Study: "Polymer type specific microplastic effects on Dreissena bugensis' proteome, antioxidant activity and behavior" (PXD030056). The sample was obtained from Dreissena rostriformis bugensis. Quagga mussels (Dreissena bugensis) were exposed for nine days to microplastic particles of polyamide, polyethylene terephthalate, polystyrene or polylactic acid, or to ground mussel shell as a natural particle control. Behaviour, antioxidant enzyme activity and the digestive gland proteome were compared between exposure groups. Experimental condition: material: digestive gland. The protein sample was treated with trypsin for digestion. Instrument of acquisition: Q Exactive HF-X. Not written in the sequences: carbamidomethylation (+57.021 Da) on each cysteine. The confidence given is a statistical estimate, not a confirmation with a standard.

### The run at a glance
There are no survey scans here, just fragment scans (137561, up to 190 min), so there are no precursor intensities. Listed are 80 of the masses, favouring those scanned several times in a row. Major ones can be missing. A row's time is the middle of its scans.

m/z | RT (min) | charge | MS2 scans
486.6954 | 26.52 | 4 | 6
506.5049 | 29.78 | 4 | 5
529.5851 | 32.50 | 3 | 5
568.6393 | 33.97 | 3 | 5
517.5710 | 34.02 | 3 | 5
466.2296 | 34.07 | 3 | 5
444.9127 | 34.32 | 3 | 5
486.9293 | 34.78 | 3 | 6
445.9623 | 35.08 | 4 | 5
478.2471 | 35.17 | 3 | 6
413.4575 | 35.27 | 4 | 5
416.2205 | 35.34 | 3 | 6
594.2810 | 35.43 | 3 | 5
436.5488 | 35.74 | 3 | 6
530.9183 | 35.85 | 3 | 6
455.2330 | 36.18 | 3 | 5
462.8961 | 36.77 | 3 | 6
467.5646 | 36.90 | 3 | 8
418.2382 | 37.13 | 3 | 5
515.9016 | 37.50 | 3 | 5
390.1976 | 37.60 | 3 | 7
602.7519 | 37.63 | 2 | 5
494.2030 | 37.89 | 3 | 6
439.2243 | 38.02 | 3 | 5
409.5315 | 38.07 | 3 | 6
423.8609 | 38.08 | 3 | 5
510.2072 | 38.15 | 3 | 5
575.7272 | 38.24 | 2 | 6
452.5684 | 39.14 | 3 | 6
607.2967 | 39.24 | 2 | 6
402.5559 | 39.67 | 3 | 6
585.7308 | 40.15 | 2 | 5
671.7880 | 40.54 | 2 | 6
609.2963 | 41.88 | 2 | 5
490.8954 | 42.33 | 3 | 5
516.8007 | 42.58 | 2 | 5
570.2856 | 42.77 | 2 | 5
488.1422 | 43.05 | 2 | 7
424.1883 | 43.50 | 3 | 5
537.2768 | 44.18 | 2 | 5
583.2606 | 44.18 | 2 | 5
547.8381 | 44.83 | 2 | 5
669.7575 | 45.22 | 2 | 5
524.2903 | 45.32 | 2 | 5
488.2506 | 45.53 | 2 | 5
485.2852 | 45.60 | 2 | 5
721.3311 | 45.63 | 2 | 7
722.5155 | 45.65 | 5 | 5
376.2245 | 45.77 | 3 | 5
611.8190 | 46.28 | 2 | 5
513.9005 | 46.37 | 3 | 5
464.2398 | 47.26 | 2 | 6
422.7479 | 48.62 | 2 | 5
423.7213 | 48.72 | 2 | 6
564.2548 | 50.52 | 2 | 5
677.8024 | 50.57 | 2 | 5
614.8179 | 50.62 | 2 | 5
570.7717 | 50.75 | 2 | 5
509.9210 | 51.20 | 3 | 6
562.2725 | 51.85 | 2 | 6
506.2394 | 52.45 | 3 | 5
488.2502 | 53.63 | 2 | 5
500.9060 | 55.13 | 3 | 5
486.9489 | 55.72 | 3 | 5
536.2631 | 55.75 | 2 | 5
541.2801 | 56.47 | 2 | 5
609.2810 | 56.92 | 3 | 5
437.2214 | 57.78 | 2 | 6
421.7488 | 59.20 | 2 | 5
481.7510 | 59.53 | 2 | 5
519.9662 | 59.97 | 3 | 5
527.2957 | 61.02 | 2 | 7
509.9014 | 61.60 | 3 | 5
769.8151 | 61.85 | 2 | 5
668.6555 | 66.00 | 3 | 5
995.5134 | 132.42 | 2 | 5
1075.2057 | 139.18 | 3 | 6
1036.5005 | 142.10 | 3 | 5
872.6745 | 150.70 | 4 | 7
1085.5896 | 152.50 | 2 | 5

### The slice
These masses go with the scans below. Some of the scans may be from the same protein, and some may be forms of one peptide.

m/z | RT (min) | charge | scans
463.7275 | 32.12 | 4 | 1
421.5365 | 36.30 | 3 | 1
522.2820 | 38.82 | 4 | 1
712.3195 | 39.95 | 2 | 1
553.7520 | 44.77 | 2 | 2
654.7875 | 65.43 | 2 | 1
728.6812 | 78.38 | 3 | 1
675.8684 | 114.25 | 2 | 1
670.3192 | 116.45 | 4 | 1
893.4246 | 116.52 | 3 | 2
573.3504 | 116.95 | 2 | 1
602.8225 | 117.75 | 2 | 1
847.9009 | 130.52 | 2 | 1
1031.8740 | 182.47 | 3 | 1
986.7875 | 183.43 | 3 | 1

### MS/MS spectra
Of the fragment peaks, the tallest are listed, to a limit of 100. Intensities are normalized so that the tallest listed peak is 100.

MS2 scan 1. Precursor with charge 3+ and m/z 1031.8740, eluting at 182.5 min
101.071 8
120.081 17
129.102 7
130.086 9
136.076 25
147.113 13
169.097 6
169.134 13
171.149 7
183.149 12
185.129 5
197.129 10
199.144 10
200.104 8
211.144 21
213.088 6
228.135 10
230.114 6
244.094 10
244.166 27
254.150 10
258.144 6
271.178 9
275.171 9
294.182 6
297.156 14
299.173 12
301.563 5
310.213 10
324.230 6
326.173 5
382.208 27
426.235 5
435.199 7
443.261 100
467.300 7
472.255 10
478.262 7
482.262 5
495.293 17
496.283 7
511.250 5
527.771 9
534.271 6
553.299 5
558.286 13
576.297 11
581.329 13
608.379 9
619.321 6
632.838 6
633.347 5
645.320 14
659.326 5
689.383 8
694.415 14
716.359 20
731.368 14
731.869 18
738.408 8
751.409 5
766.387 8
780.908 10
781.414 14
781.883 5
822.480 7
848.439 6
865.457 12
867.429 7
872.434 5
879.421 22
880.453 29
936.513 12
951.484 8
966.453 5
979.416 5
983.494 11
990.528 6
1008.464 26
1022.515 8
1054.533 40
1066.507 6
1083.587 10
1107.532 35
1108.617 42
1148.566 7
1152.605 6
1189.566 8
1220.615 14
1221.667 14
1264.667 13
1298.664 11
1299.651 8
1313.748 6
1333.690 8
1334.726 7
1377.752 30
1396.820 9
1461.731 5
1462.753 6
Fragment annotation:
* 101.07 = imm. Q
* 120.08 = imm. F
* 129.10 = y(1)-H2O
* 130.09 = y(1)-NH3
* 136.08 = imm. Y
* 147.11 = y(1)
* 171.15 = a(2)
* 199.14 = b(2)
* 254.15 = int GPV
* 258.14 = y(2)-NH3
* 275.17 = y(2)
* 297.16 = int PAQ
* 299.17 = int VQA
* 310.21 = int PVI
* 426.24 = y(4)-NH3
* 443.26 = y(4)
* 482.26 = b(5)
* 558.29 = y(5)
* 581.33 = b(6)
* 645.32 = y(6)
* 694.42 = b(7)
* 716.36 = y(7)
* 822.48 = b(8)
* 879.42 = y(8)
* 936.51 = b(9)
* 1008.46 = y(9)
* 1083.59 = b(10)
* 1107.53 = y(10)
* 1152.61 = b(11)-H2O
* 1220.62 = y(11)
* 1298.66 = b(12)
* 1333.69 = y(12)
* 1461.73 = b(13)
Likeliest peptide: VVEGPVIQNFSQYVQALLVEYASDPAQK with an M+1 precursor, 99%

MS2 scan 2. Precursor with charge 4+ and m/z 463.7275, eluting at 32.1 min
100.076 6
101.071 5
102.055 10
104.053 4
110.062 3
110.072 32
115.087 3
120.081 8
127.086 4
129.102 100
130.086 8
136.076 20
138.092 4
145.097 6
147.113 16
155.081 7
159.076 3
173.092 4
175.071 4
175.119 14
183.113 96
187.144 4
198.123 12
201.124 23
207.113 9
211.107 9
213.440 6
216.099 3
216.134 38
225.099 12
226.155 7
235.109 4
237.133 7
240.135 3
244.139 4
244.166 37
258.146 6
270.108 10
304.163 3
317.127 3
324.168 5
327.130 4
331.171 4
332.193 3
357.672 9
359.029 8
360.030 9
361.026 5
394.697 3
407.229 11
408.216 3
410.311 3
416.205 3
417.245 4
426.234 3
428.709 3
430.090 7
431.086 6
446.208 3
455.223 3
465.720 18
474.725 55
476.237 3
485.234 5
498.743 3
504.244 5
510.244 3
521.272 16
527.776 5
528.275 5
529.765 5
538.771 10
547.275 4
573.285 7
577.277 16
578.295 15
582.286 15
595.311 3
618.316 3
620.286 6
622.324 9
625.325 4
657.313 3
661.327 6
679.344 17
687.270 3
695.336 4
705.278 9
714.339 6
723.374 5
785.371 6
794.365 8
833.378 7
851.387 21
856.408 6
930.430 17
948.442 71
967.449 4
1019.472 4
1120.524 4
Fragment annotation:
* 102.06 = imm. E
* 110.07 = imm. H
* 136.08 = imm. Y
* 145.10 = a(2)
* 155.08 = b(2)-H2O
* 173.09 = b(2)
* 175.12 = y(1)
* 304.16 = y(2)
* 357.67 = y(5)^2
* 408.22 = b(8)-H2O^2
* 417.25 = y(3)
* 428.71 = y(7)^2
* 498.74 = b(9)^2
* 510.24 = y(8)^2
* 577.28 = y(4)
* 595.31 = b(6)
* 620.29 = y(10)-H2O^2
* 714.34 = y(5)
* 785.37 = y(6)
* 856.41 = y(7)
* 1019.47 = y(8)
* 1120.52 = y(9)
Likeliest peptide: ATSHVVHTYAAHCIER, 90%

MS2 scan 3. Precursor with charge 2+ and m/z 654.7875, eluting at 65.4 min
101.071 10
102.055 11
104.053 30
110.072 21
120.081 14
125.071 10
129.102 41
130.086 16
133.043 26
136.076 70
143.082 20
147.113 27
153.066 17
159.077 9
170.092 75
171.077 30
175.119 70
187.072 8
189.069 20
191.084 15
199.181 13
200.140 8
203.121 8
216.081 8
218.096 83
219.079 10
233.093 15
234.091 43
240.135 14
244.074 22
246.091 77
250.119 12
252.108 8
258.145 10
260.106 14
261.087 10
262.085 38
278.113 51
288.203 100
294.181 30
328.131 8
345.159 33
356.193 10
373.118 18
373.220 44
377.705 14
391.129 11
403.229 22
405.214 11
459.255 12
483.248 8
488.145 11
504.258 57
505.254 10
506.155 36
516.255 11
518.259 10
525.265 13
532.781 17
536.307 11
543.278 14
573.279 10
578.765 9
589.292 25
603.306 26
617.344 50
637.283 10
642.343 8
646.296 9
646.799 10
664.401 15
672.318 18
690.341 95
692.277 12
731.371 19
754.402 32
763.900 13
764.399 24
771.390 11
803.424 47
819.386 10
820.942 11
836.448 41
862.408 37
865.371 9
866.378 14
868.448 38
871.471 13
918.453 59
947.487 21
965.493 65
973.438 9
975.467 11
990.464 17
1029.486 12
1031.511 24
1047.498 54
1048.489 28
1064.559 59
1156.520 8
Fragment annotation:
* 102.06 = imm. E
* 133.04 = a(1)
* 175.12 = y(1)
* 234.09 = a(2)
* 244.07 = b(2)-H2O
* 262.09 = b(2)
* 288.20 = y(2)
* 373.12 = b(3)-H2O
* 391.13 = b(3)
* 403.23 = y(3)
* 488.15 = b(4)-H2O
* 506.16 = b(4)
* 518.26 = y(4)
* 589.29 = y(5)
* 690.34 = y(6)
* 803.42 = y(7)
* 918.45 = y(8)
* 1029.49 = y(9)-H2O
* 1047.50 = y(9)
Likeliest peptide: CTEDITADDLR, 99%

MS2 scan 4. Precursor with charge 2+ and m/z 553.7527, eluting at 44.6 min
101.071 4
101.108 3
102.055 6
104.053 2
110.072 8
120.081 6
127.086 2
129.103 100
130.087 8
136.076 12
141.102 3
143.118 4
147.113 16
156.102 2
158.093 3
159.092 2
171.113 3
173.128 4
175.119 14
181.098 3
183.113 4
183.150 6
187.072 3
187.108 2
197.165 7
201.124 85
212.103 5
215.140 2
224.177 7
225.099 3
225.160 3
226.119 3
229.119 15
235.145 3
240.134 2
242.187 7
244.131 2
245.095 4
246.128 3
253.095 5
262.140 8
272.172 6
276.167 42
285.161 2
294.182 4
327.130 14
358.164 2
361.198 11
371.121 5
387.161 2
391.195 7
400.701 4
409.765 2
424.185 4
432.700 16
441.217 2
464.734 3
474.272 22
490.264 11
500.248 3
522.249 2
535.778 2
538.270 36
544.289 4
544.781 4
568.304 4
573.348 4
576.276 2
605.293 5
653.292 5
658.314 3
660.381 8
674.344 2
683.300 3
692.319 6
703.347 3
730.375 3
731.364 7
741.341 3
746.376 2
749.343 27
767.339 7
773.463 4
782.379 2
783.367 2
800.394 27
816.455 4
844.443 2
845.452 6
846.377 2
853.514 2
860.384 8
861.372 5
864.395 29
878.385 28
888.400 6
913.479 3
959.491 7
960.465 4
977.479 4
Fragment annotation:
* 102.06 = imm. E
* 158.09 = y(1)-NH3
* 175.12 = y(1)
* 201.12 = a(2)
* 229.12 = b(2)
* 276.17 = y(2)
* 358.16 = b(3)
* 391.20 = y(3)
* 490.26 = y(4)
* 605.29 = y(5)
* 692.32 = y(6)
* 749.34 = y(7)
* 860.38 = y(8)-H2O
* 861.37 = y(8)-NH3
* 878.39 = y(8)
Likeliest peptide: DIEGSDVDTR, 99%
Probably co-isolated: KLPNDPM[+15.9949]FK (2+, m/z 553.29): y(1) 147.11, b(2) 242.19, y(2) 294.18, y(3) 441.22, y(4) 538.27, y(6) 767.34, y(7) 864.40, y(8) 977.48

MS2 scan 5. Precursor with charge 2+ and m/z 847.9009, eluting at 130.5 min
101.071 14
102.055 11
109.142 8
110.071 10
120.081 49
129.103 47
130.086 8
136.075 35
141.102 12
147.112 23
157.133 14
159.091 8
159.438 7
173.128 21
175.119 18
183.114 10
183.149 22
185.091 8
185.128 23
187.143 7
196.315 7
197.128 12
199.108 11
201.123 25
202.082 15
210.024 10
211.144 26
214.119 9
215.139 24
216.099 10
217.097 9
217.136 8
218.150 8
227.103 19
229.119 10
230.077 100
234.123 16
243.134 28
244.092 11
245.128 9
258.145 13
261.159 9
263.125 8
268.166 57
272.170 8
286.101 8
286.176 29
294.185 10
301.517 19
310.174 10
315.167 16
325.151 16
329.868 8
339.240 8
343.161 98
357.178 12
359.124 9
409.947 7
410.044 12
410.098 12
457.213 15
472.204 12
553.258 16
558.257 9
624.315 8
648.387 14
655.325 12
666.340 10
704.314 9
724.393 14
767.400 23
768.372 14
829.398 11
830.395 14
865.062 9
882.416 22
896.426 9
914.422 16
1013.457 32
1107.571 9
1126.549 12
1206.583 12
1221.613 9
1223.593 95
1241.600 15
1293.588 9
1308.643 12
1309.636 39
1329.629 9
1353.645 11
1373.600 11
Fragment annotation:
* 102.06 = imm. E
* 129.10 = y(1)-H2O
* 130.09 = y(1)-NH3
* 136.08 = imm. Y
* 147.11 = y(1)
* 202.08 = a(2)
* 230.08 = b(2)
* 310.17 = y(2)
* 315.17 = a(3)
* 325.15 = b(3)-H2O
* 343.16 = b(3)
* 357.18 = int LNE
* 457.21 = int PLMD
* 472.20 = b(4)
* 553.26 = y(4)
* 558.26 = int PLMDT
* 666.34 = y(5)
* 767.40 = y(6)
* 882.42 = y(7)
* 1013.46 = y(8)
* 1126.55 = y(9)
* 1206.58 = y(10)-NH3
* 1223.59 = y(10)
Likeliest peptide: NDLEPLMDTLNEYK, 99%

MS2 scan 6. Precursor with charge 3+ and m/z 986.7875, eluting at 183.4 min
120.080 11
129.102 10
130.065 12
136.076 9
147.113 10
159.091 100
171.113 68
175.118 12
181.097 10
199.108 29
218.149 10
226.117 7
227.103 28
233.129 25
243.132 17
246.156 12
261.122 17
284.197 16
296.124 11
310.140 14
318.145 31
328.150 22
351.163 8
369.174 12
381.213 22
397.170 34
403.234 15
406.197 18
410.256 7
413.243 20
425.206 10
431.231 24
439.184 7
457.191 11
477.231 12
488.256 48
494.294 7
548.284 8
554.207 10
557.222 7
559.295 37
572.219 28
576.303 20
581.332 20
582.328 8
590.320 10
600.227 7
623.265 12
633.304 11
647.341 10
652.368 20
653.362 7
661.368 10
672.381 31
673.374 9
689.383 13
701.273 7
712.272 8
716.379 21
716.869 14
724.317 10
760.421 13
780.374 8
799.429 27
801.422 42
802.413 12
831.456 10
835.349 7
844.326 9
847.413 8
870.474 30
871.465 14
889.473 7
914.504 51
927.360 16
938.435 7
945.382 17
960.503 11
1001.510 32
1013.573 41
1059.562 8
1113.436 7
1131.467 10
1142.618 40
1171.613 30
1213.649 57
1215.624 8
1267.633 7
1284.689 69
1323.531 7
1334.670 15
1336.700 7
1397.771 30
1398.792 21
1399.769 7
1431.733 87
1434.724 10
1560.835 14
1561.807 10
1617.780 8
Fragment annotation: no assignments
Likeliest peptide: no reliable match

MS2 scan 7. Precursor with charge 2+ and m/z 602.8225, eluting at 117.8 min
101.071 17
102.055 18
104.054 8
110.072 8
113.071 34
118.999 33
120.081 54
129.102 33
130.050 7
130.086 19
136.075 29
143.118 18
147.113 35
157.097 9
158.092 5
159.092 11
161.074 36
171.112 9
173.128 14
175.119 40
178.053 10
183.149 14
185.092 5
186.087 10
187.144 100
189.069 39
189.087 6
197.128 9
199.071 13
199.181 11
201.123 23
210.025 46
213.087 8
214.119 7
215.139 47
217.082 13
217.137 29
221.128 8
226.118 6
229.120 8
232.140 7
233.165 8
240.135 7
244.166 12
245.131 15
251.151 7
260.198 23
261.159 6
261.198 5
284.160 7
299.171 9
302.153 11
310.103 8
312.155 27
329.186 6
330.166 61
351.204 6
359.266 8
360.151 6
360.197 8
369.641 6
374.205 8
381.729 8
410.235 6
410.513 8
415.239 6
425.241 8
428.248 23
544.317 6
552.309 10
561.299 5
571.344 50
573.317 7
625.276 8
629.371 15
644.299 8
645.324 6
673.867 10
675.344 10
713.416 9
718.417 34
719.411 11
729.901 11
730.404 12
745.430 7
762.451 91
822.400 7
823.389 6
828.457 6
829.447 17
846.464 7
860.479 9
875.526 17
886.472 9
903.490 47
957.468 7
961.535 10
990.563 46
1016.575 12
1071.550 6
Fragment annotation:
* 101.07 = imm. Q
* 104.05 = imm. M
* 120.08 = imm. F
* 129.10 = y(1)-H2O
* 130.09 = y(1)-NH3
* 147.11 = y(1)
* 161.07 = a(2)
* 189.07 = b(2)
* 260.20 = y(2)
* 299.17 = int LGQ
* 302.15 = b(3)
* 312.16 = int PDV
* 359.27 = y(3)
* 425.24 = int PDVL
* 571.34 = y(5)
* 718.42 = y(6)
* 828.46 = y(7)-H2O
* 829.45 = y(7)-NH3
* 846.46 = y(7)
* 886.47 = y(8)-NH3
* 903.49 = y(8)
* 1016.58 = y(9)
Likeliest peptide: GMLGQFPDVLK, 99%
Probably co-isolated: TLDLPIYITR (2+, m/z 602.85): y(1) 175.12, b(2) 215.14, b(3) 330.17, y(4) 552.31, y(6) 762.45, y(8) 990.56

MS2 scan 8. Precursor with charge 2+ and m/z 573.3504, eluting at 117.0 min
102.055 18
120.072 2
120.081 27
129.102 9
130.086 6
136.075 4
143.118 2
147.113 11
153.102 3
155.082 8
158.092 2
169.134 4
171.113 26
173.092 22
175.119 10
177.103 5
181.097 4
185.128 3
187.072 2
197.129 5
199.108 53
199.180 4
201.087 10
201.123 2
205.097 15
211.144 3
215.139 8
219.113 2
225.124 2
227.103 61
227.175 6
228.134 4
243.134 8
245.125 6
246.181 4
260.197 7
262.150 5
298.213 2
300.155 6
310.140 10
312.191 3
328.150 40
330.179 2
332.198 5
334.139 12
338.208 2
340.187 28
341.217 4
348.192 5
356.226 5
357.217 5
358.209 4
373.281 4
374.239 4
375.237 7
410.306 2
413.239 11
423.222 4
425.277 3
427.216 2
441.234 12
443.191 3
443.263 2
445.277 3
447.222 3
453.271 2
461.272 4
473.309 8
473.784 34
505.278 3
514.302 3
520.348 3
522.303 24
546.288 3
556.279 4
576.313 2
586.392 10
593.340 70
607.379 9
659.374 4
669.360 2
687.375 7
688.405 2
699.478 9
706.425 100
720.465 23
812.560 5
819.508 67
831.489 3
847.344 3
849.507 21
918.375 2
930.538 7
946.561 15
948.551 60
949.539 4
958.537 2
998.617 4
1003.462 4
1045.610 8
Fragment annotation:
* 102.06 = imm. E
* 120.08 = imm. F
* 129.10 = y(1)-H2O
* 130.09 = y(1)-NH3
* 147.11 = y(1)
* 177.10 = a(2)
* 205.10 = b(2)
* 246.18 = y(2)
* 334.14 = b(3)
* 356.23 = y(3)-H2O
* 357.22 = y(3)-NH3
* 374.24 = y(3)
* 447.22 = b(4)
* 473.31 = y(4)
* 586.39 = y(5)
* 699.48 = y(6)
* 812.56 = y(7)
* 998.62 = y(9)
Likeliest peptide: FGELLLVQVK, 90%

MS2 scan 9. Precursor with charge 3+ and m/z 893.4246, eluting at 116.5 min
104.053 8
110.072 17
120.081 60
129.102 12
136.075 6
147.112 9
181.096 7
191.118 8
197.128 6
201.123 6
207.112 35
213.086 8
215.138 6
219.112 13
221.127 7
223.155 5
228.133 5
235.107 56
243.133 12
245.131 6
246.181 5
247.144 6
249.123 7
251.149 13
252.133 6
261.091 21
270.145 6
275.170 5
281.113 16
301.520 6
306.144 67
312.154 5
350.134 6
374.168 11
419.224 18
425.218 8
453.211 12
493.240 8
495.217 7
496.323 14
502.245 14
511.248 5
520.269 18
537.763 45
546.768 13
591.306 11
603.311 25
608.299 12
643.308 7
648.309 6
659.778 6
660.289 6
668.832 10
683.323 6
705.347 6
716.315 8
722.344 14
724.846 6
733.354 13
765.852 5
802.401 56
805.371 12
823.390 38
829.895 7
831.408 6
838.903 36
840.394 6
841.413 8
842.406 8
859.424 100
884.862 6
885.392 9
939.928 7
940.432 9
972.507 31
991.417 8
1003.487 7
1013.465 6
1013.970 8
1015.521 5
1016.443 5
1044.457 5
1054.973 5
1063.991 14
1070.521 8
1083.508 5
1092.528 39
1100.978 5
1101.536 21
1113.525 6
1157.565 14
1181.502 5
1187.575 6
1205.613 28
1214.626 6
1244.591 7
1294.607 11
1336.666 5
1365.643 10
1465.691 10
Fragment annotation:
* 110.07 = imm. H
* 120.08 = imm. F
* 129.10 = y(1)-H2O
* 147.11 = y(1)
* 207.11 = a(2)
* 235.11 = b(2)
* 246.18 = y(2)
* 306.14 = b(3)
* 312.15 = int PDV
* 350.13 = int FSD
* 419.22 = int AFVT
* 425.22 = a(4)
* 453.21 = b(4)
* 495.22 = int EDHI
* 496.32 = y(4)
* 683.32 = y(12)^2
* 829.90 = y(15)-H2O^2
* 838.90 = y(15)^2
* 939.93 = y(17)^2
* 940.43 = y(17)^2 13C
* 1013.47 = y(18)^2
* 1013.97 = y(18)^2 13C
* 1054.97 = y(19)-H2O^2
* 1063.99 = y(19)^2
* 1070.52 = y(9)
* 1113.53 = y(20)^2
* 1157.57 = y(10)
* 1294.61 = y(11)
* 1365.64 = y(12)
Likeliest peptide: SFAFVTFSDPDVAHSLCGEDHIVK, 99%

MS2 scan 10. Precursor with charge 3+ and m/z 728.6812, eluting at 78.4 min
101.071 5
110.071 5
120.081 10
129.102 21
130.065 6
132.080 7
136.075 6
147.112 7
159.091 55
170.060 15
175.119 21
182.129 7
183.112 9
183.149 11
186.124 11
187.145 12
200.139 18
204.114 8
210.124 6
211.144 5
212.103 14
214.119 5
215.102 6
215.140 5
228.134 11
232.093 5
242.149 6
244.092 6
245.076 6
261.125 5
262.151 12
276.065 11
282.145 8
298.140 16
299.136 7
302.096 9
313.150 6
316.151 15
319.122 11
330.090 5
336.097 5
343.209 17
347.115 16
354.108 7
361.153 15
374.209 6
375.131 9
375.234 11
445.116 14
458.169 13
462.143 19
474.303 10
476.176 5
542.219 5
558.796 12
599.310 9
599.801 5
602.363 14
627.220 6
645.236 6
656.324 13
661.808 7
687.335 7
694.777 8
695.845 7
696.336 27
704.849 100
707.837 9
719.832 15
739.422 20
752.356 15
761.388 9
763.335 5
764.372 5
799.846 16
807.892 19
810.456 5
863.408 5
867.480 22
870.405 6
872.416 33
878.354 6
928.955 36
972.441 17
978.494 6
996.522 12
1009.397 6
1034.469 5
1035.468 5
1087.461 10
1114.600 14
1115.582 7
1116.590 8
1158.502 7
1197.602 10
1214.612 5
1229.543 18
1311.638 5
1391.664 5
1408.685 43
Fragment annotation:
* 101.07 = imm. Q
* 110.07 = imm. H
* 159.09 = imm. W
* 175.12 = y(1)
* 262.15 = y(2)
* 298.14 = int DVT-H2O
* 299.14 = int PNS
* 316.15 = int DVT
* 319.12 = a(2)
* 347.12 = b(2)
* 375.13 = int CDV
* 375.23 = y(3)
* 462.14 = b(3)
* 474.30 = y(4)
* 542.22 = int PNSNE
* 602.36 = y(5)
* 656.32 = y(12)^2
* 695.85 = y(13)-H2O^2
* 696.34 = y(13)-NH3^2
* 704.85 = y(13)^2
* 739.42 = y(6)
* 761.39 = y(14)^2
* 810.46 = y(7)
* 867.48 = y(8)
* 996.52 = y(9)
* 1197.60 = y(11)
* 1311.64 = y(12)
* 1391.66 = y(13)-NH3
* 1408.69 = y(13)
Likeliest peptide: WCDVTIPNSNEGAHQVISR with an M+1 precursor, 99%

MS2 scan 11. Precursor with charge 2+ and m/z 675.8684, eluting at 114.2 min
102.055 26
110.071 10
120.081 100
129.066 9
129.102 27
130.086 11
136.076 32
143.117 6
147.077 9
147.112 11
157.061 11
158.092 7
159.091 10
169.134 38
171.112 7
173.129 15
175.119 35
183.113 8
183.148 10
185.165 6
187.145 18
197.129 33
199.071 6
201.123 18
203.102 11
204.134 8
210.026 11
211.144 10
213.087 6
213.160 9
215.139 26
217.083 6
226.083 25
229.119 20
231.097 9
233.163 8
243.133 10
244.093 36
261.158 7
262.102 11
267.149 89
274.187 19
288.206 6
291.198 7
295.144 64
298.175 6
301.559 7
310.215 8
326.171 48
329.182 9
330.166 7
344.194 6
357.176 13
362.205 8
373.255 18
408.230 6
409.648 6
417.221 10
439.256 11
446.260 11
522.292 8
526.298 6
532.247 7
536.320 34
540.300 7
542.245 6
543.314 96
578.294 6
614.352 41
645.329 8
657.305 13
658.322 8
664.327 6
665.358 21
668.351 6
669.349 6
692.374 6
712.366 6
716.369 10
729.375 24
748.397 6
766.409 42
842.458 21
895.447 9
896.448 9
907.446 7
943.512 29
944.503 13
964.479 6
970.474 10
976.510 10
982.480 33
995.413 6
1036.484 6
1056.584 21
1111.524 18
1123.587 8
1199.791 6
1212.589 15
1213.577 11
Fragment annotation:
* 120.08 = imm. F
* 129.10 = y(1)-H2O
* 130.09 = y(1)-NH3
* 147.11 = y(1)
* 267.15 = a(2)
* 295.14 = b(2)
* 330.17 = int TLD
* 344.19 = int FLT-H2O
* 362.21 = int FLT
* 408.23 = b(3)
* 446.26 = y(4)
* 543.31 = y(5)
* 614.35 = y(6)
* 729.38 = y(7)
* 842.46 = y(8)
* 943.51 = y(9)
* 1056.58 = y(10)
Likeliest peptide: FFLTLDAPPTTK, 99%
Probably co-isolated: KLEQDINELEVALDGANR (3+, m/z 676.34): y(1) 175.12, y(4) 417.22, y(5) 532.25, y(6) 645.33, y(7) 716.37

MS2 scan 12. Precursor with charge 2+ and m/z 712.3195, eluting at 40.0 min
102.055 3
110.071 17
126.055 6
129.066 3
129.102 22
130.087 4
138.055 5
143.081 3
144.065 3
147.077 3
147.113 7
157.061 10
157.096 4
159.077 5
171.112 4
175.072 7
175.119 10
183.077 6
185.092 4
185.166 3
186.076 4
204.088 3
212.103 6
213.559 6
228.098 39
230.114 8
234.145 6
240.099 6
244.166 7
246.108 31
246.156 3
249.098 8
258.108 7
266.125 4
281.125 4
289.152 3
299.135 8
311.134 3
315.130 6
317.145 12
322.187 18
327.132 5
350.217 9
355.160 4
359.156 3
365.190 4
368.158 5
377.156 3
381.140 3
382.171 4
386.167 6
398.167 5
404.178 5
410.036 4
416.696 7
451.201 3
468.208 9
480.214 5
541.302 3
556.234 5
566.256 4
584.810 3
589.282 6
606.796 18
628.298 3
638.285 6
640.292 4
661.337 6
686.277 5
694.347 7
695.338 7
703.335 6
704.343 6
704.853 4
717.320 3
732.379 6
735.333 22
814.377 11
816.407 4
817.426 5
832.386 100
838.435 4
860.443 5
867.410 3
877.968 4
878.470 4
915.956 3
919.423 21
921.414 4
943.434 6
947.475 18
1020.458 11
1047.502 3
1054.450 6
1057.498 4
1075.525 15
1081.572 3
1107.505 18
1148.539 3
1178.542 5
Fragment annotation:
* 129.10 = y(1)-H2O
* 130.09 = y(1)-NH3
* 143.08 = int AA
* 147.08 = a(2)
* 147.11 = y(1)
* 157.06 = b(2)-H2O
* 157.10 = int SP-CO
* 159.08 = int SA
* 175.07 = b(2)
* 185.09 = int SP
* 212.10 = int SAA-H2O
* 228.10 = b(3)-H2O
* 230.11 = int SAA
* 234.15 = y(2)
* 246.11 = b(3)
* 289.15 = a(4)
* 299.14 = b(4)-H2O
* 317.15 = b(4)
* 365.19 = y(3)
* 386.17 = b(5)-H2O
* 404.18 = b(5)
* 416.70 = y(8)^2
* 451.20 = y(9)-H2O^2
* 468.21 = int PPGTD
* 480.21 = y(4)
* 638.29 = y(6)
* 717.32 = y(7)-H2O
* 735.33 = y(7)
* 814.38 = y(8)-H2O
* 832.39 = y(8)
* 919.42 = y(9)
* 1020.46 = y(10)
* 1107.51 = y(11)
* 1178.54 = y(12)
Likeliest peptide: SSAASTSPPGTDMSK, 99%

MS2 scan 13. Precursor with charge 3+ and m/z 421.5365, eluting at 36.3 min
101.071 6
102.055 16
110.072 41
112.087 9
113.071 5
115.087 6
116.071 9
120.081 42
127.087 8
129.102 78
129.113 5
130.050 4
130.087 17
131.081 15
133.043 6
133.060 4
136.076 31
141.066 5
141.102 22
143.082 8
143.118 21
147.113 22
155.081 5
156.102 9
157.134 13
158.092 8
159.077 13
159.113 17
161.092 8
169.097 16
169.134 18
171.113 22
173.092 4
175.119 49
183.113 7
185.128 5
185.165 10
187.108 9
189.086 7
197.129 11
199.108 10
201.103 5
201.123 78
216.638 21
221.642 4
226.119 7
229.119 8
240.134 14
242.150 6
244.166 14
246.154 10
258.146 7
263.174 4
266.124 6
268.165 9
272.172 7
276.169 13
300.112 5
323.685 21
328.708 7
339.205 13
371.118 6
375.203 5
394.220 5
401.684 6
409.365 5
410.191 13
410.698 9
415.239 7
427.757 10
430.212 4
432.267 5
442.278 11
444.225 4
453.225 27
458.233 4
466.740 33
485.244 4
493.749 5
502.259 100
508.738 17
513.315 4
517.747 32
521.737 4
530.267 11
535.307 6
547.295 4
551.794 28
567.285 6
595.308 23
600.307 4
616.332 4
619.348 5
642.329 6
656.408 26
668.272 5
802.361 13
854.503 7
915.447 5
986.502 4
Relative to scan 4, the neutral mass is about 156.10 Da heavier. Shared peaks include scan 4's b(2) and y(1). Shifted by that mass: scan 4's y(2) to 432.27 (y(3) here), y(3) to 547.30 (y(4) here).
Fragment annotation:
* 102.06 = imm. E
* 112.09 = imm. R-NH3
* 129.11 = imm. R
* 158.09 = y(1)-NH3
* 175.12 = y(1)
* 201.12 = a(2)
* 216.64 = y(3)^2
* 229.12 = b(2)
* 323.69 = y(5)^2
* 415.24 = y(3)-NH3
* 432.27 = y(3)
* 444.23 = y(8)-H2O^2
* 453.23 = y(8)^2
* 508.74 = y(9)-H2O^2
* 517.75 = y(9)^2
* 530.27 = y(4)-NH3
* 547.30 = y(4)
Likeliest peptide: DIEGSDVDTRR, 85%

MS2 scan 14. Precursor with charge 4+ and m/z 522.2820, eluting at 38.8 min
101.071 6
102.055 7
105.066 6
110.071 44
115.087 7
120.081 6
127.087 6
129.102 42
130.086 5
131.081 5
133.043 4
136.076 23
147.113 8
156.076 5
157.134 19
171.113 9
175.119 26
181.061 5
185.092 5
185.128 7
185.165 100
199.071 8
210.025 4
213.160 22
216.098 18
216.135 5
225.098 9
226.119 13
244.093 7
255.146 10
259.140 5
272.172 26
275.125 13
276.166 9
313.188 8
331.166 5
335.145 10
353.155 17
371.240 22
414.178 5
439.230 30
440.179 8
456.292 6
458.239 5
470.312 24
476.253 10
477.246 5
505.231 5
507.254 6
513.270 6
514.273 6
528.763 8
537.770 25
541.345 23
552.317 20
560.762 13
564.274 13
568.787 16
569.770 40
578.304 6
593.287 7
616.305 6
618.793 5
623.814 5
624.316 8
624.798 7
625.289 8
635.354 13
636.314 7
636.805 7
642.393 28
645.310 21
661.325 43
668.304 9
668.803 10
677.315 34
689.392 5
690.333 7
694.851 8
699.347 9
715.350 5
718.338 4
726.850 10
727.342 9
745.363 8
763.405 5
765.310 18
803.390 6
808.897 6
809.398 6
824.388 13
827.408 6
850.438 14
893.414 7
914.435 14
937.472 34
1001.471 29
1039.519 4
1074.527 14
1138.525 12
Fragment annotation:
* 101.07 = imm. Q
* 131.08 = a(2)
* 136.08 = imm. Y
* 175.12 = y(1)
* 255.15 = y(2)-NH3
* 272.17 = y(2)
* 313.19 = y(6)-NH3^2
* 371.24 = y(3)
* 470.31 = y(4)
* 541.35 = y(5)
* 623.81 = b(11)^2
* 624.32 = b(11)^2 13C
* 642.39 = y(6)
* 765.31 = b(7)
* 808.90 = b(15)^2
* 809.40 = b(15)^2 13C
* 893.41 = b(8)
Likeliest peptide: GTDRYGDKKPQPTTAVVPR, 99%

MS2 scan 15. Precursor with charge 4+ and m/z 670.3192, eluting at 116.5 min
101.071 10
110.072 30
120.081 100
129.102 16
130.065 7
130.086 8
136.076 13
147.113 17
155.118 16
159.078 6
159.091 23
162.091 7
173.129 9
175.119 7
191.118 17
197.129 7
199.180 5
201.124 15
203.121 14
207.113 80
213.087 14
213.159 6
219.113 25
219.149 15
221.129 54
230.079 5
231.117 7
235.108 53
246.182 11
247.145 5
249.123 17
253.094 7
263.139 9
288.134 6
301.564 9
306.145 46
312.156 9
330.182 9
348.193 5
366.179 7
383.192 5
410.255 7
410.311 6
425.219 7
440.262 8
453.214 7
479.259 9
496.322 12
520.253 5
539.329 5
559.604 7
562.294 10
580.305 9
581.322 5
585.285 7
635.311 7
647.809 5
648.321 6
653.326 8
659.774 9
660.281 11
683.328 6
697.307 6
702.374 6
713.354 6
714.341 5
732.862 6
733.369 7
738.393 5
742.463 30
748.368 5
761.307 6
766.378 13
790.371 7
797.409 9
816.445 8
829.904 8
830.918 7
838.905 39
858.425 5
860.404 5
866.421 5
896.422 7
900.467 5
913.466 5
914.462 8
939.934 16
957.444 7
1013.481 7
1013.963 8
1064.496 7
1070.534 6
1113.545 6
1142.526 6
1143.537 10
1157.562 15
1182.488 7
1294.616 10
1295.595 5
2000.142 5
The same neutral mass as scan 9, at another charge and at about the same time. Shared peaks include that scan's y(9), y(10), y(11), y(12)^2, y(15)^2, y(17)^2, y(18)^2 and y(20)^2.
Fragment annotation:
* 110.07 = imm. H
* 120.08 = imm. F
* 129.10 = y(1)-H2O
* 130.09 = y(1)-NH3
* 147.11 = y(1)
* 173.13 = int VT-CO
* 191.12 = int FA-CO
* 201.12 = int VT
* 207.11 = a(2)
* 213.09 = int DP
* 213.16 = int IV
* 219.11 = int FA
* 219.15 = int FV-CO
* 221.13 = int TF-CO
* 235.11 = b(2)
* 246.18 = y(2)
* 247.15 = int FV
* 249.12 = int TF
* 253.09 = int DH
* 288.13 = b(3)-H2O
* 306.15 = b(3)
* 312.16 = int PDV
* 330.18 = int FVT-H2O
* 348.19 = int FVT
* 366.18 = int FAF
* 383.19 = int PDVA
* 425.22 = a(4)
* 453.21 = b(4)
* 496.32 = y(4)
* 520.25 = int PDVAH
* 559.60 = y(15)^3
* 635.31 = b(6)-H2O
* 647.81 = y(11)^2
* 653.33 = b(6)
* 683.33 = y(12)^2
* 732.86 = y(13)^2
* 733.37 = y(13)^2 13C
* 790.37 = y(14)^2
* 797.41 = y(7)
* 829.90 = y(15)-H2O^2
* 838.91 = y(15)^2
* 896.42 = y(16)^2
* 939.93 = y(17)^2
* 957.44 = y(8)
* 1013.48 = y(18)^2
* 1070.53 = y(9)
* 1113.55 = y(20)^2
* 1157.56 = y(10)
* 1294.62 = y(11)
* 1295.60 = b(12)-H2O
Likeliest peptide: SFAFVTFSDPDVAHSLCGEDHIVK, 99%

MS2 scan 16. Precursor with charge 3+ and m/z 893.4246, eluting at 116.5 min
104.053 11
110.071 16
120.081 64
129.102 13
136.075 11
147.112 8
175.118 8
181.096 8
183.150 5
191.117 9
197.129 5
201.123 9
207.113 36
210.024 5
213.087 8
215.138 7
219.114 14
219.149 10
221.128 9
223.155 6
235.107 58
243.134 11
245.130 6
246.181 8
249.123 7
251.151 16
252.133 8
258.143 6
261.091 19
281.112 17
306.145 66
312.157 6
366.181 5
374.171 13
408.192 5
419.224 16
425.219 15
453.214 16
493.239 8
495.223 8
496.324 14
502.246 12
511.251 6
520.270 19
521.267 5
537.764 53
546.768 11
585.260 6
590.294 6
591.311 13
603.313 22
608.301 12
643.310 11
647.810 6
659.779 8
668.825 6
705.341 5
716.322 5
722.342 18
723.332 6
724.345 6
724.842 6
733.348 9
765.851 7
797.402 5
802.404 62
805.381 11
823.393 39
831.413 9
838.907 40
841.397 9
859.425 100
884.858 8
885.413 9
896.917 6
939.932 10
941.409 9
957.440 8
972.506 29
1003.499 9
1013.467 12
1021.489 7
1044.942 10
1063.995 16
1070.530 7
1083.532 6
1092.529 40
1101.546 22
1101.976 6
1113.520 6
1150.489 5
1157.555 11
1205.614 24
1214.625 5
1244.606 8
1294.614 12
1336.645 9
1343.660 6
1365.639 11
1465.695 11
Same precursor as scan 9 and at about the same time. The peaks in common include that scan's y(10), y(11), y(12), y(15)^2, y(17)^2, y(18)^2, y(19)^2 and y(20)^2.
Fragment annotation:
* 110.07 = imm. H
* 120.08 = imm. F
* 129.10 = y(1)-H2O
* 147.11 = y(1)
* 207.11 = a(2)
* 235.11 = b(2)
* 246.18 = y(2)
* 306.15 = b(3)
* 312.16 = int PDV
* 366.18 = int FAF
* 419.22 = int AFVT
* 425.22 = a(4)
* 453.21 = b(4)
* 496.32 = y(4)
* 647.81 = y(11)^2
* 724.35 = y(13)-NH3^2
* 724.84 = y(13)-NH3^2 13C
* 797.40 = y(7)
* 838.91 = y(15)^2
* 939.93 = y(17)^2
* 941.41 = b(17)^2
* 957.44 = y(8)
* 1013.47 = y(18)^2
* 1064.00 = y(19)^2
* 1070.53 = y(9)
* 1113.52 = y(20)^2
* 1157.56 = y(10)
* 1294.61 = y(11)
* 1365.64 = y(12)
Likeliest peptide: SFAFVTFSDPDVAHSLCGEDHIVK, 99%

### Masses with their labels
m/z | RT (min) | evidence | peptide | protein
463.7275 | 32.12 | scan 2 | ATSHVVHTYAAHCIER | Exportin-2 (A0A9D4BBY9)
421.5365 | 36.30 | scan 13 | DIEGSDVDTRR | Exportin-2 (A0A9D4BBY9)
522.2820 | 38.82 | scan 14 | GTDRYGDKKPQPTTAVVPR | TAR DNA-binding protein 43 (A0A9D4E8P3)
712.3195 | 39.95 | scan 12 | SSAASTSPPGTDMSK | Sorting nexin (A0A9D4RZ85)
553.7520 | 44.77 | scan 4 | DIEGSDVDTR | Exportin-2 (A0A9D4BBY9)
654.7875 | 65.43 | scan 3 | CTEDITADDLR | TAR DNA-binding protein 43 (A0A9D4E8P3)
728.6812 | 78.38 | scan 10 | WCDVTIPNSNEGAHQVISR with an M+1 precursor | TAR DNA-binding protein 43 (A0A9D4E8P3)
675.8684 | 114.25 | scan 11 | FFLTLDAPPTTK | Sorting nexin (A0A9D4RZ85)
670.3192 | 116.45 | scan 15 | SFAFVTFSDPDVAHSLCGEDHIVK | TAR DNA-binding protein 43 (A0A9D4E8P3)
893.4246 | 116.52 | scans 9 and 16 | SFAFVTFSDPDVAHSLCGEDHIVK | TAR DNA-binding protein 43 (A0A9D4E8P3)
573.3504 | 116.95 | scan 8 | FGELLLVQVK | TAR DNA-binding protein 43 (A0A9D4E8P3)
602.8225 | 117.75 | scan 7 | GMLGQFPDVLK | Sorting nexin (A0A9D4RZ85)
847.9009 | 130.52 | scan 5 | NDLEPLMDTLNEYK | Sorting nexin (A0A9D4RZ85)
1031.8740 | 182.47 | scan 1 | VVEGPVIQNFSQYVQALLVEYASDPAQK with an M+1 precursor | Exportin-2 (A0A9D4BBY9)
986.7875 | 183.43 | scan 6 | unknown | -

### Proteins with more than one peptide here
- Scans 1, 2, 4 and 13: 4 peptides of Exportin-2 (DPMN_084374, A0A9D4BBY9, Dreissena polymorpha). These scans cover residues 17-27, 40-67 and 157-172 of its 611 residues.
- Scans 3, 8, 9, 10, 14, 15 and 16: 5 peptides of TAR DNA-binding protein 43 (DPMN_175724, A0A9D4E8P3, Dreissena polymorpha). These scans cover residues 124-133, 169-187, 194-204, 224-247 and 260-278 of its 411 residues.
- Scans 5, 7, 11 and 12: 4 peptides of Sorting nexin (DPMN_010433, A0A9D4RZ85, Dreissena polymorpha). These scans cover residues 147-161, 358-369 and 463-487 of its 574 residues.